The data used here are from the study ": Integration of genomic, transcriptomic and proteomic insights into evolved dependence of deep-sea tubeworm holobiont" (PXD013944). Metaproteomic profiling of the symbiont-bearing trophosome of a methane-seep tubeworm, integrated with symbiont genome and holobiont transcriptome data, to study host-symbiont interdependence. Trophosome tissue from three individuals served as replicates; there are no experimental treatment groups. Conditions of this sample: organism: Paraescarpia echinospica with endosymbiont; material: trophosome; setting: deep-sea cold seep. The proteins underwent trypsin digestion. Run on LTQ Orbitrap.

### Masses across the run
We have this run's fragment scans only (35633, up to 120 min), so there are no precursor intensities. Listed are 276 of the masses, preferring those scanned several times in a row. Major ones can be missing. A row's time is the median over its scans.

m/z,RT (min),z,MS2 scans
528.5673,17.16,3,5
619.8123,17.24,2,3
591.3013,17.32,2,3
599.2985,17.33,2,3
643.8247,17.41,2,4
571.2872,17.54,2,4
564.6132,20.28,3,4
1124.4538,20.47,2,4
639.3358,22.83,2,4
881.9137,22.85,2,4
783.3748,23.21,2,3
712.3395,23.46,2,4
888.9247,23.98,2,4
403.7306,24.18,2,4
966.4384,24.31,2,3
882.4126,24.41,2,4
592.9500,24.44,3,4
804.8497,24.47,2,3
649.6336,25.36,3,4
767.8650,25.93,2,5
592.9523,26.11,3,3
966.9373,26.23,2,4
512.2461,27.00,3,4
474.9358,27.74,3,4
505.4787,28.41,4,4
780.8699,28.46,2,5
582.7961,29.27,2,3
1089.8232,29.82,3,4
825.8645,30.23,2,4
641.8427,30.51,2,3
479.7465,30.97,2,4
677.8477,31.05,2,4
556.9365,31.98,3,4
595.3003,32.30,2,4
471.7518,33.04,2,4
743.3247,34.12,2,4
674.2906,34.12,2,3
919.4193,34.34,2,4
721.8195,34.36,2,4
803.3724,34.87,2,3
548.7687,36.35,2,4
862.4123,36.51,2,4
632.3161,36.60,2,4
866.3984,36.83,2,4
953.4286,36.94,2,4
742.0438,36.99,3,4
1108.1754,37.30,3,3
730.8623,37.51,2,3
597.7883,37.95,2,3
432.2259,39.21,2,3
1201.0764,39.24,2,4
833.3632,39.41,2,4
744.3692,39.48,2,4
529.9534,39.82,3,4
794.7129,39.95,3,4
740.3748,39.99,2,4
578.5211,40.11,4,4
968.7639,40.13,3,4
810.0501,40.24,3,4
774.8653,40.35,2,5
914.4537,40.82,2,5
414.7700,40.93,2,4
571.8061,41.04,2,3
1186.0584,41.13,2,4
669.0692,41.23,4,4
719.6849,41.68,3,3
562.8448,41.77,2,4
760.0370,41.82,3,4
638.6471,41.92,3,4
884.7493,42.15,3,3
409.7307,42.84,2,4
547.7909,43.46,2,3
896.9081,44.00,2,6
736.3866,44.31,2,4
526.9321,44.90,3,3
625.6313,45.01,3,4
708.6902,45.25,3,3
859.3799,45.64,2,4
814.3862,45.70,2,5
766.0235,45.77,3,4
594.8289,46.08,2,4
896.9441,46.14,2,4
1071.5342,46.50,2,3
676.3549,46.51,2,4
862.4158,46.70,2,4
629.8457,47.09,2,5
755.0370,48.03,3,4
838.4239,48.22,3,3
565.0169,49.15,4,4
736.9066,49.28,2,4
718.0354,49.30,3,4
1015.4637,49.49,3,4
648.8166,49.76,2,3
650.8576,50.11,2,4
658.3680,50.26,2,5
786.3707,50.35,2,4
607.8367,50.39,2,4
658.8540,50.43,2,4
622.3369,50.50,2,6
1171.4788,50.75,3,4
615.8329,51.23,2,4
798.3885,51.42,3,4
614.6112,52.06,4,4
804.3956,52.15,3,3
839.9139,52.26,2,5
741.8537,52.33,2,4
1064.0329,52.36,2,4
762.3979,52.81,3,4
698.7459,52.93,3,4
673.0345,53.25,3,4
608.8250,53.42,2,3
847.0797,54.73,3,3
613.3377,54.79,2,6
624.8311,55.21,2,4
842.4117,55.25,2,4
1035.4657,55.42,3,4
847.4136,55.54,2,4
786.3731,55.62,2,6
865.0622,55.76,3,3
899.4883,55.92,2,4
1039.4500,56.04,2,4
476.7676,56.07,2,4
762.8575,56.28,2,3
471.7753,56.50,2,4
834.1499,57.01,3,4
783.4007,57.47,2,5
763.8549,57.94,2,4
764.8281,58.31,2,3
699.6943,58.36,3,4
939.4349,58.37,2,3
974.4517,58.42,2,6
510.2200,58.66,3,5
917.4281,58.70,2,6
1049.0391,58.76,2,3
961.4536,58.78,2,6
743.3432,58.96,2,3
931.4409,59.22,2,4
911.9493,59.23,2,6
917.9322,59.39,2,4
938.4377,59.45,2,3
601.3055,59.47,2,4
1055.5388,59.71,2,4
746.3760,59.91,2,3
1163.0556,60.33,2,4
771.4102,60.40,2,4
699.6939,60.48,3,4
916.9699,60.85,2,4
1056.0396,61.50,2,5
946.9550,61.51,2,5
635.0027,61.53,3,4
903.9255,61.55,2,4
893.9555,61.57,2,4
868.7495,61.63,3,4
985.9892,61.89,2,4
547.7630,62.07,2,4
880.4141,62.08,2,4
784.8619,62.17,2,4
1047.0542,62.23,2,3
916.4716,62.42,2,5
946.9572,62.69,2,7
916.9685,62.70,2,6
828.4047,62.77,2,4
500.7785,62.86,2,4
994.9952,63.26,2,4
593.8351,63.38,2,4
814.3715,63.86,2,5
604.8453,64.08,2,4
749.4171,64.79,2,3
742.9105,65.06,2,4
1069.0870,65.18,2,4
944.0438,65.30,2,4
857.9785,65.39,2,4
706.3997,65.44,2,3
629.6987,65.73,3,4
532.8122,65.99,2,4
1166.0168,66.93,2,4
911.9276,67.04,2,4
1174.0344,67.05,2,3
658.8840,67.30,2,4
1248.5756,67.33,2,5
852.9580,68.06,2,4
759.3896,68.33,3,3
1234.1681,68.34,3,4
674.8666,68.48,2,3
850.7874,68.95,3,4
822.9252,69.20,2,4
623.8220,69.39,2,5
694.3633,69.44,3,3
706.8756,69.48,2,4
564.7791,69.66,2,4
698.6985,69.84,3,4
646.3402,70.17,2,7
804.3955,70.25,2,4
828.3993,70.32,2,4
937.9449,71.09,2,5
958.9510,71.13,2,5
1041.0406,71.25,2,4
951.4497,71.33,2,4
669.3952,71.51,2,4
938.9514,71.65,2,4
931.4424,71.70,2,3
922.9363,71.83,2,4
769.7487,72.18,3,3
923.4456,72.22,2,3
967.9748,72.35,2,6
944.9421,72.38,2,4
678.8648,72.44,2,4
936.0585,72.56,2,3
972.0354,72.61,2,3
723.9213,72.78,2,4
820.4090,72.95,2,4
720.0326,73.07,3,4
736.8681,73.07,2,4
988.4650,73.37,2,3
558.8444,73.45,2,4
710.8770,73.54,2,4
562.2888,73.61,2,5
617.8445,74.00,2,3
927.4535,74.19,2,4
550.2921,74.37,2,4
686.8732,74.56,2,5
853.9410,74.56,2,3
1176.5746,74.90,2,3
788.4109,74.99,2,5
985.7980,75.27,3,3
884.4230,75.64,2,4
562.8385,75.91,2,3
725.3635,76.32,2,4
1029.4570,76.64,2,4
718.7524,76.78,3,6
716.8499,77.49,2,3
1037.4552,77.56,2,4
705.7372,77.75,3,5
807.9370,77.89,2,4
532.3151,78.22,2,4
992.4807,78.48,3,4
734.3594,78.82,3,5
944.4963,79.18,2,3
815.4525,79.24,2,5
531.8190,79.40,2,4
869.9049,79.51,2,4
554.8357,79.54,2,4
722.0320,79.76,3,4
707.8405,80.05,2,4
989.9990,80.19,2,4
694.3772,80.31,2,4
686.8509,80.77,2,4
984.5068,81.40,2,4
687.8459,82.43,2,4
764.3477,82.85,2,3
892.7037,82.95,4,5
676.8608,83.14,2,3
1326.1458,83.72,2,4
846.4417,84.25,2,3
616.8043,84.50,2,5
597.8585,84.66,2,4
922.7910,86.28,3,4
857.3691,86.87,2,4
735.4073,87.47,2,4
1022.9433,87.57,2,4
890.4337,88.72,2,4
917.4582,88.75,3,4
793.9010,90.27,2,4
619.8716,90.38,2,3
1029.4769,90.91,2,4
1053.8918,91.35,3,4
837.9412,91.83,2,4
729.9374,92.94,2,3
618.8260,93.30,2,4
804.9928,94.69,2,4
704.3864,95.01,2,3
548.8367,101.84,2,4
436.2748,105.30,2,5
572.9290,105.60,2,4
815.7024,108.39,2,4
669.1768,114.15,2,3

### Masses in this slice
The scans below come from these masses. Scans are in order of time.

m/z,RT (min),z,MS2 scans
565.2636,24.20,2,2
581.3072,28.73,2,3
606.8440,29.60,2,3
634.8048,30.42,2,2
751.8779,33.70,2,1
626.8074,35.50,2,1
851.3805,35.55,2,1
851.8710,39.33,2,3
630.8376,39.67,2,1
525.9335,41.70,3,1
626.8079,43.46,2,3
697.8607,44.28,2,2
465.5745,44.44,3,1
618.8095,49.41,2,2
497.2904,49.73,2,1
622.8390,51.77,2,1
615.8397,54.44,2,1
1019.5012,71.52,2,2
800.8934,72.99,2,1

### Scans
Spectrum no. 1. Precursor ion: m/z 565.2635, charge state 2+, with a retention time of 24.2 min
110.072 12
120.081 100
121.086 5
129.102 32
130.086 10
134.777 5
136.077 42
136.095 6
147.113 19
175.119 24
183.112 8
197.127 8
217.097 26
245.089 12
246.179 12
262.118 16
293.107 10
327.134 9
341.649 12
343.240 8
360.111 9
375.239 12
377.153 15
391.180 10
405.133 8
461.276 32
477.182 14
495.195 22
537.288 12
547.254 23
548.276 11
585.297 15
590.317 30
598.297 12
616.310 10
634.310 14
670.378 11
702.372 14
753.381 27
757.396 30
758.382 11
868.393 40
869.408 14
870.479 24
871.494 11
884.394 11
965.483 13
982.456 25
Labelled peaks:
- 120.08: immonium F
- 136.08: immonium Y
- 868.39: y7
- 461.28: y4
- 129.10: y1-H2O
- 590.32: y5
- 753.38: y6
- 982.46: y8
- 147.11: y1
- 262.12: b2
- 377.15: b3
- 246.18: y2
- 245.09: b2-NH3
- 130.09: y1-NH3
- 121.09: immonium F isotope
Interpretation: FNDYESQVK
Certainty: firm

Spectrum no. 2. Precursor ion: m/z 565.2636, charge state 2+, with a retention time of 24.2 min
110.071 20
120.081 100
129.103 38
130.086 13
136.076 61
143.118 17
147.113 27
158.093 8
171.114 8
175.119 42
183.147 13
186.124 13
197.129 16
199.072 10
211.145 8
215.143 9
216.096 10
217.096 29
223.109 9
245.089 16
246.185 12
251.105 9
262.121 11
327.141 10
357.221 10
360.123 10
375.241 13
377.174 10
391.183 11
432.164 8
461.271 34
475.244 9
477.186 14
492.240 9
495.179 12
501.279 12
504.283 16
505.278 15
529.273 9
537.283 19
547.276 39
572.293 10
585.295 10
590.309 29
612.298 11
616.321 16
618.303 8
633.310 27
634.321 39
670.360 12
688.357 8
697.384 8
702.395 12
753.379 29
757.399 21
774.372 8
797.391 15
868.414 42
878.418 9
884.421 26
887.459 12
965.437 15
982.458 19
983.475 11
Same precursor as scan 1 and at about the same time. Shared peaks include that scan's b2, y1, y2, y4, y5, y6 and y8.
Labelled peaks:
- 120.08: immonium F
- 136.08: immonium Y
- 868.41: y7
- 129.10: y1-H2O
- 461.27: y4
- 590.31: y5
- 753.38: y6
- 147.11: y1
- 982.46: y8
- 245.09: b2-NH3
- 965.44: y8-NH3
- 130.09: y1-NH3
- 246.19: y2
- 262.12: b2
- 360.12: b3-NH3
- 572.29: y5-H2O
- 357.22: y3-NH3
Interpretation: FNDYESQVK
Certainty: firm

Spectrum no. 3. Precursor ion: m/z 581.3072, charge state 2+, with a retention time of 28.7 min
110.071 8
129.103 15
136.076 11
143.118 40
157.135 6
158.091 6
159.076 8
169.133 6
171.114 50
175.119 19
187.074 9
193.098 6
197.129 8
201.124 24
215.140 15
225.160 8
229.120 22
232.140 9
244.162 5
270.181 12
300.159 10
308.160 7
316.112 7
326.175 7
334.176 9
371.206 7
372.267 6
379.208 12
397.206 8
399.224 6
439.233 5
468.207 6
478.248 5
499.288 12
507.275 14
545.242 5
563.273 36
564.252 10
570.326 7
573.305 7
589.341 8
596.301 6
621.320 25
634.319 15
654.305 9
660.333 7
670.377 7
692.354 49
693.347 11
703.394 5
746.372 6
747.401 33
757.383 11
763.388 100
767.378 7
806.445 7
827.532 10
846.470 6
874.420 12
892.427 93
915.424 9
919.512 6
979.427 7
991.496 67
Labelled peaks:
- 763.39: y7
- 892.43: y8
- 991.50: y9
- 171.11: b2
- 692.35: y6
- 143.12: a2
- 621.32: y5
- 201.12: internal VE-CO
- 229.12: internal VE
- 175.12: y1
- 507.28: y4
- 379.21: y3
- 874.42: y8-H2O
- 270.18: b3
- 232.14: y2
- 399.22: b4
- 158.09: y1-NH3
- 746.37: y7-NH3
Interpretation: AVVEAANQFGR
Certainty: firm

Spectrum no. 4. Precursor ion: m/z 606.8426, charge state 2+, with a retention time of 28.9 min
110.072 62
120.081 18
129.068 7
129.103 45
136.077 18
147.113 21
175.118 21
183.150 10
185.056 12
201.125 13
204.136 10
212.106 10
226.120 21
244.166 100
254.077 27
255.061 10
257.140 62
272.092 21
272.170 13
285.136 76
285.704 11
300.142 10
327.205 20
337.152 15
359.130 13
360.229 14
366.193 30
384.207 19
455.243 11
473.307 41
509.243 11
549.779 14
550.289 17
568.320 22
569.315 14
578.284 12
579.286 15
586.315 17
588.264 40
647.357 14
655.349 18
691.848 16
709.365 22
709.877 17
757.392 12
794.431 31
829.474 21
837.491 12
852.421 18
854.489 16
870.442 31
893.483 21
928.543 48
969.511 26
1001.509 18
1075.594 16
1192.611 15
Labelled peaks:
- 244.17: y2
- 285.14: b2
- 110.07: immonium H
- 257.14: a2
- 928.54: y9
- 129.10: y1-H2O
- 870.44: b8
- 366.19: b3-H2O
- 969.51: b9
- 568.32: b5
- 829.47: y8
- 147.11: y1
- 384.21: b3
- 852.42: b8-H2O
- 655.35: b6
- 120.08: immonium F
- 1075.59: y10
- 455.24: b4
Interpretation: HFVALSTNVPK
Certainty: firm

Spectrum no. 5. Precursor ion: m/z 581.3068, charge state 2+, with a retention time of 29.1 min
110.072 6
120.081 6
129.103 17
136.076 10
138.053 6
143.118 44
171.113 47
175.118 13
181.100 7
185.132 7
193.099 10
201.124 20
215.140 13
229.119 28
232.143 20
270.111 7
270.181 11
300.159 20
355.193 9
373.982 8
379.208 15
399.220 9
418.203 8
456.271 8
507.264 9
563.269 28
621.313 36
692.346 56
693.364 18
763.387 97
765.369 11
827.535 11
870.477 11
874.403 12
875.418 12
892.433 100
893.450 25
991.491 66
Same precursor as scan 3 and at about the same time. Recurring here: scan 3's y2, y3, y4, y5, y6, y7, y8 and y9.
Labelled peaks:
- 892.43: y8
- 763.39: y7
- 991.49: y9
- 692.35: y6
- 171.11: b2
- 143.12: a2
- 621.31: y5
- 229.12: internal VE
- 201.12: internal VE-CO
- 232.14: y2
- 379.21: y3
- 175.12: y1
- 874.40: y8-H2O
- 270.18: b3
- 507.26: y4
- 399.22: b4
- 120.08: immonium F
Interpretation: AVVEAANQFGR
Certainty: firm

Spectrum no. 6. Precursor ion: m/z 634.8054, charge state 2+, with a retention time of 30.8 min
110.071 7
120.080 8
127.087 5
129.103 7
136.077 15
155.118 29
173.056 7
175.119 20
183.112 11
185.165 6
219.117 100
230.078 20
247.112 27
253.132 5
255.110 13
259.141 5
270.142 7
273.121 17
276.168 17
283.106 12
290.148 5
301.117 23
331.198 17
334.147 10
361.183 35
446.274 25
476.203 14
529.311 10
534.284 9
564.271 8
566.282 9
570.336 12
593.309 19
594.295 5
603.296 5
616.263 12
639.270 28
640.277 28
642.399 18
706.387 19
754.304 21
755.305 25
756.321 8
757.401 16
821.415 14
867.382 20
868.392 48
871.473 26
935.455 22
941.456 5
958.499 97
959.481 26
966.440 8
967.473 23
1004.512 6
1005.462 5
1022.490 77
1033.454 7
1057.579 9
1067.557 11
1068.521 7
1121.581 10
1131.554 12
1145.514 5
Labelled peaks:
- 219.12: a2
- 958.50: y9-CH4SO
- 1022.49: y9
- 247.11: b2
- 446.27: y4
- 935.46: y8
- 175.12: y1
- 706.39: y6
- 593.31: y5
- 642.40: y6-CH4SO
- 276.17: y2
- 821.42: y7
- 183.11: b2-CH4SO
- 1121.58: y10
- 529.31: y5-CH4SO
- 334.15: b3
- 259.14: y2-NH3
- 1005.46: y9-NH3
Interpretation: M(+15.99)VSNDLM(+15.99)GITR
Certainty: firm

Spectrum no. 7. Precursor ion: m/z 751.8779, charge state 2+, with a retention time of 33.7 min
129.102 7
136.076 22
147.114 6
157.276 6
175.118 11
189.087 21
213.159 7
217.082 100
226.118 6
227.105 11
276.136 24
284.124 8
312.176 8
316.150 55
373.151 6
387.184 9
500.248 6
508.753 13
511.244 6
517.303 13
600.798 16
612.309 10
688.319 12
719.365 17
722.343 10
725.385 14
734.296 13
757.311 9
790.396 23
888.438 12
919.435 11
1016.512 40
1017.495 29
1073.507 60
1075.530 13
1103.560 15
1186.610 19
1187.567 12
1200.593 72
Labelled peaks:
- 217.08: b2
- 1073.51: y10
- 316.15: b3
- 790.40: y7
- 189.09: a2
- 1186.61: y11
- 719.37: y6
- 508.75: y9^2+
- 517.30: y4
- 919.44: y8
- 227.11: internal PE
- 387.18: y7-NH3^2+
- 284.12: internal GPE
- 213.16: internal VL
- 129.10: y1-H2O
- 147.11: y1
Interpretation: SEVLGPEASDQEIK via the M+1 peak
Certainty: firm

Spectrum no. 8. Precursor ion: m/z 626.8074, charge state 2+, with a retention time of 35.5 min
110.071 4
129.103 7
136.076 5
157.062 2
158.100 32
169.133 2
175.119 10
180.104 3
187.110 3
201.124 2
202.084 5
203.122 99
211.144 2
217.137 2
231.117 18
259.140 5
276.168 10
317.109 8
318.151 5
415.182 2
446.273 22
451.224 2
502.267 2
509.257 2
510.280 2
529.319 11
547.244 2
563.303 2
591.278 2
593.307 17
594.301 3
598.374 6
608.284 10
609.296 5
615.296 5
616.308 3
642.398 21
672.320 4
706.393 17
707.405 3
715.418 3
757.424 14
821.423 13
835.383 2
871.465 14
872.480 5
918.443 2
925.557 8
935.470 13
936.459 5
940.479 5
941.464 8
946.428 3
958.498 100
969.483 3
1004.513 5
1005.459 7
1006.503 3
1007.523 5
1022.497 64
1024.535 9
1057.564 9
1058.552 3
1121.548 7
Relative to scan 6, this peptide measures about 16.00 Da lighter. Shared peaks include that scan's y1, y2, y4, y5, y6, y7, y8 and y9. Shifted by that mass: that scan's b2 to 231.12, b3 to 318.15.
Labelled peaks:
- 958.50: y9-CH4SO
- 203.12: a2
- 1022.50: y9
- 446.27: y4
- 642.40: y6-CH4SO
- 231.12: b2
- 593.31: y5
- 706.39: y6
- 871.47: y8-CH4SO
- 757.42: y7-CH4SO
- 935.47: y8
- 821.42: y7
- 276.17: y2
- 175.12: y1
- 1057.56: y10-CH4SO
- 317.11: internal SND
- 1005.46: y9-NH3
- 318.15: b3
- 202.08: internal SN
- 259.14: y2-NH3
- 187.11: internal VS
- 918.44: y8-NH3
Interpretation: MVSNDLM(+15.99)GITR
Certainty: firm

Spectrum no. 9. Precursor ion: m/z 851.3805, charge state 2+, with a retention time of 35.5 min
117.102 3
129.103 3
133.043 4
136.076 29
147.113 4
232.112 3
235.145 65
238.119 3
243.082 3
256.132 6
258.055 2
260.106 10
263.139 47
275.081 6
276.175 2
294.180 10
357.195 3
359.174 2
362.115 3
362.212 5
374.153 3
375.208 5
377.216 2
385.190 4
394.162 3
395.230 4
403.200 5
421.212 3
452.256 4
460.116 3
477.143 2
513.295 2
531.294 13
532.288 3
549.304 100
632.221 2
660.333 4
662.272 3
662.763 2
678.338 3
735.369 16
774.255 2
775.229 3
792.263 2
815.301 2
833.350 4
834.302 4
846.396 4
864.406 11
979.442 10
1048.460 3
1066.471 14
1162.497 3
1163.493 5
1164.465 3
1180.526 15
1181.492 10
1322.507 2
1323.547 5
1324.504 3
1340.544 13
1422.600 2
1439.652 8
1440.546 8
Labelled peaks:
- 549.30: y5
- 235.15: a2
- 263.14: b2
- 136.08: immonium Y
- 735.37: y7
- 1180.53: y11
- 1066.47: y10
- 531.29: y5-H2O
- 1340.54: y12
- 864.41: y8
- 294.18: y2
- 260.11: internal VC(+57.02)
- 979.44: y9
- 275.08: internal C(+57.02)N
- 256.13: internal PGT
- 1163.49: y11-NH3
- 403.20: internal PGTF
- 362.21: b3
- 452.26: y4
- 395.23: y3
- 846.40: y8-H2O
- 660.33: y6-H2O
- 133.04: immonium C(cam)
- 147.11: y1
- 129.10: y1-H2O
- 232.11: internal VC(+57.02)-CO
- 678.34: y6
- 238.12: internal PGT-H2O
- 662.27: y12-NH3^2+
- 1162.50: y11-H2O
- 374.15: internal VC(+57.02)N
- 1048.46: y10-H2O
- 362.12: internal C(+57.02)NS
- 477.14: internal C(+57.02)NSD
- 1422.60: y13-NH3
- 359.17: internal VVC(+57.02)
- 377.22: y3-H2O
Interpretation: YVVC(+57.02)NSDEGEPGTFK
Certainty: firm

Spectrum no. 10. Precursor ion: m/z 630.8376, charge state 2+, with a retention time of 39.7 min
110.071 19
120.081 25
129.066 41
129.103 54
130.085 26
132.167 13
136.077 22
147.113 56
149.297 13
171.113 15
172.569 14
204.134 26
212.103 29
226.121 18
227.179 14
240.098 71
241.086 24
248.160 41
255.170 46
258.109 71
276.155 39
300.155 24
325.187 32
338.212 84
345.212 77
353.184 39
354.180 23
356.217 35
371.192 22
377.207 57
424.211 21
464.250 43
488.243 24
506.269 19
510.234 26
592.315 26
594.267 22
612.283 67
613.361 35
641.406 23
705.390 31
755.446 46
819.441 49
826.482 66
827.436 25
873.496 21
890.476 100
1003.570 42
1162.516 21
Labelled peaks:
- 890.48: y8
- 240.10: b2-H2O
- 258.11: b2
- 826.48: y8-CH4SO
- 147.11: y1
- 129.10: y1-H2O
- 819.44: y7
- 755.45: y7-CH4SO
- 464.25: y4
- 1003.57: y9
- 353.18: b3-H2O
- 705.39: y6
- 130.09: y1-NH3
- 204.13: y2
- 592.32: y5
- 241.09: b2-NH3
- 371.19: b3
- 424.21: b4-H2O
Interpretation: EQIANLQM(+15.99)LGK
Certainty: firm

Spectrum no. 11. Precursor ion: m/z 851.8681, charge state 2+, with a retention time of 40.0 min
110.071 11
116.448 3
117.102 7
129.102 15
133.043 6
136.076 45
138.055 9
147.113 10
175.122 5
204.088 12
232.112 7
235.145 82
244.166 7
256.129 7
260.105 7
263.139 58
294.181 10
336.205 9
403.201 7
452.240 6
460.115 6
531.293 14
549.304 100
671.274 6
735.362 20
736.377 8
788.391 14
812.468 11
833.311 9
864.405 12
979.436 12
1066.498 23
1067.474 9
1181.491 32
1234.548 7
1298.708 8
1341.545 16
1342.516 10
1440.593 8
Compared with scan 9, the neutral mass is about 0.98 Da heavier. Shared peaks include scan 9's b2, y1, y2, y5, y7, y8 and y9. Shifted by that mass: that scan's y11 to 1181.49, y12 to 1341.55.
Labelled peaks:
- 549.30: y5
- 235.15: a2
- 263.14: b2
- 136.08: immonium Y
- 1181.49: y11
- 735.36: y7
- 1341.55: y12
- 129.10: y1-H2O
- 531.29: y5-H2O
- 979.44: y9
- 864.41: y8
- 147.11: y1
- 294.18: y2
- 1440.59: y13
- 260.11: internal VC(+57.02)
- 256.13: internal PGT
- 232.11: internal VC(+57.02)-CO
- 671.27: y12^2+
- 133.04: immonium C(cam)
Interpretation: YVVC(+57.02)N(+0.98)SDEGEPGTFK
Certainty: good

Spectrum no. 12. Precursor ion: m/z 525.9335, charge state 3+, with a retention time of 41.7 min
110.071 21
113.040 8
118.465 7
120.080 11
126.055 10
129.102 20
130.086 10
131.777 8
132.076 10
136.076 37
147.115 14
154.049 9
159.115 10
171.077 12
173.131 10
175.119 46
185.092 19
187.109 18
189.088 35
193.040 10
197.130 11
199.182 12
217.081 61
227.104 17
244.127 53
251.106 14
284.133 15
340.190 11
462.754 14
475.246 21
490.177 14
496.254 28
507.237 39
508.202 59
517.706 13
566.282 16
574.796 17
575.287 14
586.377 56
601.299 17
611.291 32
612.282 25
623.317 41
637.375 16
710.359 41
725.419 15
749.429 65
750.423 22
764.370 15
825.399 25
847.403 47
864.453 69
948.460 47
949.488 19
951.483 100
Labelled peaks:
- 217.08: b2
- 948.46: y8
- 847.40: y7
- 175.12: y1
- 710.36: y6
- 623.32: y11^2+
- 136.08: immonium Y
- 189.09: a2
- 496.25: y4
- 110.07: immonium H
- 574.80: y10^2+
- 566.28: y10-NH3^2+
- 340.19: internal EIP
Interpretation: SEIPSITHVDYSAR via the M+1 peak
Certainty: firm

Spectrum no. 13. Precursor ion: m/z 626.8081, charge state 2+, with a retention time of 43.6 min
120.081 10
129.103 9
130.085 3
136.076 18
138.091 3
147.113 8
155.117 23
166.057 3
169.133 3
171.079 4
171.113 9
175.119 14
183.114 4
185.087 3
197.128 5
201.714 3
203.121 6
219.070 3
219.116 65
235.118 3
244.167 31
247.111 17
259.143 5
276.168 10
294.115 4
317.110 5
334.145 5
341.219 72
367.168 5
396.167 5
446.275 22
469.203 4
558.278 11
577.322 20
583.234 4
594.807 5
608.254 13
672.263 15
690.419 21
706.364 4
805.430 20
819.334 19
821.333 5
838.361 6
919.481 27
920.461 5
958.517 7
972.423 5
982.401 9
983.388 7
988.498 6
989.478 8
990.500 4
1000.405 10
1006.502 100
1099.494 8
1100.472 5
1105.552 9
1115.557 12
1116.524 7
Same precursor as scan 8, but 8 min later. A modification may sit on another residue here, which would move the fragments between the two sites. Shared peaks include that scan's y1, y2 and y4.
Labelled peaks:
- 1006.50: y9
- 219.12: a2
- 919.48: y8
- 446.28: y4
- 805.43: y7
- 577.32: y5
- 247.11: b2
- 175.12: y1
- 276.17: y2
- 1105.55: y10
- 171.11: internal GI
- 989.48: y9-NH3
- 988.50: y9-H2O
- 594.81: parent-CH4SO^2+
- 334.15: b3
- 259.14: y2-NH3
- 317.11: internal SND
- 183.11: b2-CH4SO
Interpretation: M(+15.99)VSNDLMGITR
Certainty: firm

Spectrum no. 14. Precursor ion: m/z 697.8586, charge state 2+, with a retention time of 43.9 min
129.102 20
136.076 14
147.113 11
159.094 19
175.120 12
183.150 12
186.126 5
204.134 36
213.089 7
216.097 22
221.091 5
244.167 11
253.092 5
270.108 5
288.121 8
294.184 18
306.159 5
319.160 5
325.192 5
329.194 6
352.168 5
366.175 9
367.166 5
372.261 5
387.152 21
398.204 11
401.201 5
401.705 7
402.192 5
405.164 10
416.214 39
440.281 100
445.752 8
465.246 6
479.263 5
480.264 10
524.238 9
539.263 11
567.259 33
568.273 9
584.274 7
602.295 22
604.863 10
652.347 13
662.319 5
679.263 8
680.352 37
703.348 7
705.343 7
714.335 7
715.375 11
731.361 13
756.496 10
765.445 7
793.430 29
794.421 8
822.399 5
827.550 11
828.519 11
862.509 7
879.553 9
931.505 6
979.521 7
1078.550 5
Labelled peaks:
- 416.21: y4
- 204.13: y2
- 567.26: b5
- 793.43: b7
- 216.10: b2
- 602.30: y5
- 129.10: y1-H2O
- 159.09: immonium W
- 147.11: y1
- 715.38: y6
- 398.20: y4-H2O
- 366.18: internal DHI
- 584.27: y5-H2O
- 465.25: internal VDHI
- 662.32: b6-H2O
- 479.26: internal DHII
- 270.11: internal PDG
- 319.16: y3
Interpretation: SQVDHIIWPDGK
Certainty: firm

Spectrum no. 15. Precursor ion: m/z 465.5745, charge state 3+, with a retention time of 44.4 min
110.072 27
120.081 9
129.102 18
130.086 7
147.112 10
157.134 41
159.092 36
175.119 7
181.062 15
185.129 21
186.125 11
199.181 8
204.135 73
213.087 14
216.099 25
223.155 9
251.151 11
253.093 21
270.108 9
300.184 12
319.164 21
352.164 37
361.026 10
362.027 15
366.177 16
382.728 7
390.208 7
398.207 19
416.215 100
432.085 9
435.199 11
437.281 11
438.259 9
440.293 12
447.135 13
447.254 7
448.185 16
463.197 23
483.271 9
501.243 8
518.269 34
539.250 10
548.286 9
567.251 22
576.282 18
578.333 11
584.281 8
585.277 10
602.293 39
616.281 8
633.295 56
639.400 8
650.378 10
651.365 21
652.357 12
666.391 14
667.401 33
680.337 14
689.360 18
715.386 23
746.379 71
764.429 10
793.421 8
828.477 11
The same neutral mass as scan 14, at another charge and at about the same time. Recurring here: that scan's b5, b7, y1, y2, y3, y4, y5 and y6.
Labelled peaks:
- 416.22: y4
- 204.14: y2
- 602.29: y5
- 352.16: internal VDH
- 159.09: immonium W
- 110.07: immonium H
- 216.10: b2
- 715.39: y6
- 567.25: b5
- 319.16: y3
- 398.21: y4-H2O
- 129.10: y1-H2O
- 366.18: internal DHI
- 680.34: b6
- 828.48: y7
- 186.13: y2-H2O
- 585.28: y5-NH3
- 147.11: y1
- 270.11: internal PDG
- 483.27: y8^2+
- 584.28: y5-H2O
- 616.28: b11-NH3^2+
- 793.42: b7
- 130.09: y1-NH3
Interpretation: SQVDHIIWPDGK
Certainty: firm

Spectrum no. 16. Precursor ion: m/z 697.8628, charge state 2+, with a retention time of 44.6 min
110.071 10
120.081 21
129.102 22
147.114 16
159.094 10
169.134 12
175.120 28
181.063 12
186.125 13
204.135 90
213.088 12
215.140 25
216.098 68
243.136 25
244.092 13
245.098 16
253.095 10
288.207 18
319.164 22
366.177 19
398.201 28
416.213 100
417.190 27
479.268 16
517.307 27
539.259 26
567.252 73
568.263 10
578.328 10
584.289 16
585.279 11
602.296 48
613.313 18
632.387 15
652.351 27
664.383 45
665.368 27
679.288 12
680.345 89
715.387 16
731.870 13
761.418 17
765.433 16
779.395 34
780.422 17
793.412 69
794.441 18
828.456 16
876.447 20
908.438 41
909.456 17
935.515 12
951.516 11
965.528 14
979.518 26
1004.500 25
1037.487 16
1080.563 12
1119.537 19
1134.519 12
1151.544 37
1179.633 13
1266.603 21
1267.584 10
The same precursor as scan 14. Recurring here: scan 14's b5, b7, y1, y2, y3, y4, y5 and y6.
Labelled peaks:
- 416.21: y4
- 204.14: y2
- 680.35: b6
- 567.25: b5
- 793.41: b7
- 216.10: b2
- 602.30: y5
- 398.20: y4-H2O
- 979.52: b8
- 539.26: a5
- 319.16: y3
- 129.10: y1-H2O
- 366.18: internal DHI
- 765.43: a7
- 147.11: y1
- 715.39: y6
- 584.29: y5-H2O
- 828.46: y7
- 965.53: y8
- 186.13: y2-H2O
- 1179.63: y10
- 213.09: internal PD
- 1080.56: y9
- 585.28: y5-NH3
- 951.52: a8
- 159.09: immonium W
- 110.07: immonium H
- 253.10: internal DH
Interpretation: SQVDHIIWPDGK
Certainty: good

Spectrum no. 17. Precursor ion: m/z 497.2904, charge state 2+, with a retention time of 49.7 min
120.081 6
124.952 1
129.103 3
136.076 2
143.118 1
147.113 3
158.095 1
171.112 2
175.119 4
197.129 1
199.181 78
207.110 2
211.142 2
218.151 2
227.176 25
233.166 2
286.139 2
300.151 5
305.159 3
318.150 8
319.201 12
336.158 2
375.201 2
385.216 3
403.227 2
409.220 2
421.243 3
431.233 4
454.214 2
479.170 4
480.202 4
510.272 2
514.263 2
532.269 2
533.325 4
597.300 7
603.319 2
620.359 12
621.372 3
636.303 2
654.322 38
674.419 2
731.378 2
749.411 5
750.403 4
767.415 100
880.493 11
Labelled peaks:
- 767.42: y7
- 199.18: a2
- 654.32: y6
- 227.18: b2
- 880.49: y8
- 597.30: y5
- 120.08: immonium F
- 175.12: y1
- 305.16: y2-NH3
- 510.27: y4
- 636.30: y6-H2O
- 336.16: internal TSF
- 409.22: y3
- 171.11: internal LG
- 375.20: y7-H2O^2+
- 158.10: y1-NH3
- 143.12: internal LG-CO
Interpretation: LLLGSTSFR
Certainty: firm

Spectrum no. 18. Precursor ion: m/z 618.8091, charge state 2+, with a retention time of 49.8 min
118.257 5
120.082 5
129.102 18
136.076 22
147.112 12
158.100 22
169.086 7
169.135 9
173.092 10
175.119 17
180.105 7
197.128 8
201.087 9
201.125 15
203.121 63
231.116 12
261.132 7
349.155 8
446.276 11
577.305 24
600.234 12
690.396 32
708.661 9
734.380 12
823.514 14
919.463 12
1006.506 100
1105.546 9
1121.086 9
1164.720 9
Compared with scan 8, the neutral mass is about 16.00 Da lighter. Recurring here: scan 8's b2, y1 and y4. Moved by the same mass: scan 8's y5 to 577.31, y6 to 690.40, y8 to 919.46, y9 to 1006.51.
Labelled peaks:
- 1006.51: y9
- 203.12: a2
- 690.40: y6
- 577.31: y5
- 175.12: y1
- 231.12: b2
- 919.46: y8
- 446.28: y4
- 1105.55: y10
Interpretation: MVSNDLMGITR
Certainty: firm

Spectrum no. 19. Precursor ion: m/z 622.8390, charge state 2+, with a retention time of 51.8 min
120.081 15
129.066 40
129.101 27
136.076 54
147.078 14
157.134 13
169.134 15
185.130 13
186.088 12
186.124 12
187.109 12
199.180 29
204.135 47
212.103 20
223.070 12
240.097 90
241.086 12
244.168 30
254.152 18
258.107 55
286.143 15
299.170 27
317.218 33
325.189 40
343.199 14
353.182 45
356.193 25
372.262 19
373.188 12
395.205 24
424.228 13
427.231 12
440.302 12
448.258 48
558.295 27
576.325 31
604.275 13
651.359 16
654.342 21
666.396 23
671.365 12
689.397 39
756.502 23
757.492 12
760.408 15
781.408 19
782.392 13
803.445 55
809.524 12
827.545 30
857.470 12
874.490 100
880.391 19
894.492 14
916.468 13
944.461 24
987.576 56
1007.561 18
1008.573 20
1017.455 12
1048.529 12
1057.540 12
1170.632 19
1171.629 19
Compared with scan 10, this peptide measures about 16.00 Da lighter. The peaks in common include that scan's b2 and y2. Moved by the same mass: that scan's y4 to 448.26, y5 to 576.33, y6 to 689.40, y7 to 803.45, y8 to 874.49.
Labelled peaks:
- 874.49: y8
- 240.10: b2-H2O
- 987.58: y9
- 803.45: y7
- 258.11: b2
- 448.26: y4
- 204.14: y2
- 353.18: b3-H2O
- 689.40: y6
- 317.22: y3
- 576.33: y5
- 299.17: internal IAN
- 129.10: y1-H2O
- 356.19: internal NLQ
- 651.36: b6-H2O
- 343.20: a3
- 157.13: internal IA-CO
- 185.13: internal IA
- 186.12: y2-H2O
- 186.09: internal AN
- 241.09: b2-NH3
- 373.19: internal LQM
- 187.11: y2-NH3
- 857.47: y8-NH3
- 427.23: internal QIAN
Interpretation: EQIANLQMLGK
Certainty: firm

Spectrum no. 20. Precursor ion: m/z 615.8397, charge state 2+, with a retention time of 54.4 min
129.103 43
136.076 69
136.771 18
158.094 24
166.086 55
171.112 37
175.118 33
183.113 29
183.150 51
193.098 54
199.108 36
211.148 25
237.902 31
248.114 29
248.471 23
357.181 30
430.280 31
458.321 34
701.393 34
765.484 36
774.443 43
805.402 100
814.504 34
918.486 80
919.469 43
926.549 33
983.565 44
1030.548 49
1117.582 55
Labelled peaks:
- 805.40: y7
- 918.49: y8
- 171.11: a2
- 199.11: b2
- 175.12: y1
- 357.18: y3-NH3
- 158.09: y1-NH3
Interpretation: TPLLC(+57.02)AVTQAR via the M+1 peak
Certainty: fair
Other candidates: ISTDLQDGLLR (speculative)
The evidence is split between these peptides.

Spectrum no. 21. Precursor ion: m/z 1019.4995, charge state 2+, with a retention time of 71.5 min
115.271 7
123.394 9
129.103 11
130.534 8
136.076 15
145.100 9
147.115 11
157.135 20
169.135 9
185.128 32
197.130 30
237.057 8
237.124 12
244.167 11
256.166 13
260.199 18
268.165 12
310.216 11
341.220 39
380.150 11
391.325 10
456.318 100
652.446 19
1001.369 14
Labelled peaks:
- 456.32: y4
- 185.13: b2
- 197.13: internal PV
- 157.14: a2
- 652.45: y6
- 260.20: y2
- 136.08: immonium Y
- 256.17: b3
- 147.12: y1
- 129.10: y1-H2O
- 310.22: internal PVI
- 169.14: internal PV-CO
Interpretation: ALATYDDFDDGSNPVPVIK via the M+1 peak
Certainty: good

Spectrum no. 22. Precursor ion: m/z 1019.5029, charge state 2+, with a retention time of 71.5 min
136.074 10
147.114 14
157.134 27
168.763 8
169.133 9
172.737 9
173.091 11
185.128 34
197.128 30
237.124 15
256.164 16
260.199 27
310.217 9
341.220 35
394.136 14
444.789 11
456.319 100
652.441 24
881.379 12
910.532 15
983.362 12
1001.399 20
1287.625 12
Labelled peaks:
- 456.32: y4
- 185.13: b2
- 197.13: internal PV
- 157.13: a2
- 260.20: y2
- 652.44: y6
- 256.16: b3
- 910.53: y9
- 147.11: y1
- 173.09: internal AT
- 136.07: immonium Y
- 169.13: internal PV-CO
Interpretation: ALATYDDFDDGSNPVPVIK via the M+1 peak
Certainty: good

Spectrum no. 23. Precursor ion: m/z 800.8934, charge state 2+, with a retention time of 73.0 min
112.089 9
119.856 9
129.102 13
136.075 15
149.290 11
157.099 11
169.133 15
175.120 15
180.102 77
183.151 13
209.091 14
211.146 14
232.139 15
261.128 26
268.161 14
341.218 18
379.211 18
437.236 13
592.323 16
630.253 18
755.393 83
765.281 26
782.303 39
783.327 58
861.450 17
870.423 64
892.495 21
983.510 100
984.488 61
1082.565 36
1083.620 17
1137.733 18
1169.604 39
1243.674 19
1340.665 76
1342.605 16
Labelled peaks:
- 983.51: y8
- 755.39: y6
- 1340.67: y12
- 870.42: y7
- 1169.60: y10
- 1082.57: y9
- 261.13: b2
- 379.21: y3
- 592.32: y5
- 136.08: immonium Y
- 175.12: y1
- 232.14: y2
- 112.09: immonium R-NH3
Interpretation: LM(+15.99)GNSVLDYNVFGR
Certainty: firm

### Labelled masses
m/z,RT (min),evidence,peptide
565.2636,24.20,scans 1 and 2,FNDYESQVK
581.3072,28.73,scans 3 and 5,AVVEAANQFGR
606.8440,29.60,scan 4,HFVALSTNVPK
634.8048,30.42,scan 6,M(+15.99)VSNDLM(+15.99)GITR
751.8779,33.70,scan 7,SEVLGPEASDQEIK via the M+1 peak
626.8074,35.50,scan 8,MVSNDLM(+15.99)GITR
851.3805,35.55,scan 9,YVVC(+57.02)NSDEGEPGTFK
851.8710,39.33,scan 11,YVVC(+57.02)N(+0.98)SDEGEPGTFK
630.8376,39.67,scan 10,EQIANLQM(+15.99)LGK
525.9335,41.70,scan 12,SEIPSITHVDYSAR via the M+1 peak
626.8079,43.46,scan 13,M(+15.99)VSNDLMGITR
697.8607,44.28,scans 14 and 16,SQVDHIIWPDGK
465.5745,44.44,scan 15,SQVDHIIWPDGK
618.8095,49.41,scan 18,MVSNDLMGITR
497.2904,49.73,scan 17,LLLGSTSFR
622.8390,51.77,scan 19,EQIANLQMLGK
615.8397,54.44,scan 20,TPLLC(+57.02)AVTQAR via the M+1 peak (uncertain)
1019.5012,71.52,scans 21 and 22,ALATYDDFDDGSNPVPVIK via the M+1 peak
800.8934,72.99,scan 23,LM(+15.99)GNSVLDYNVFGR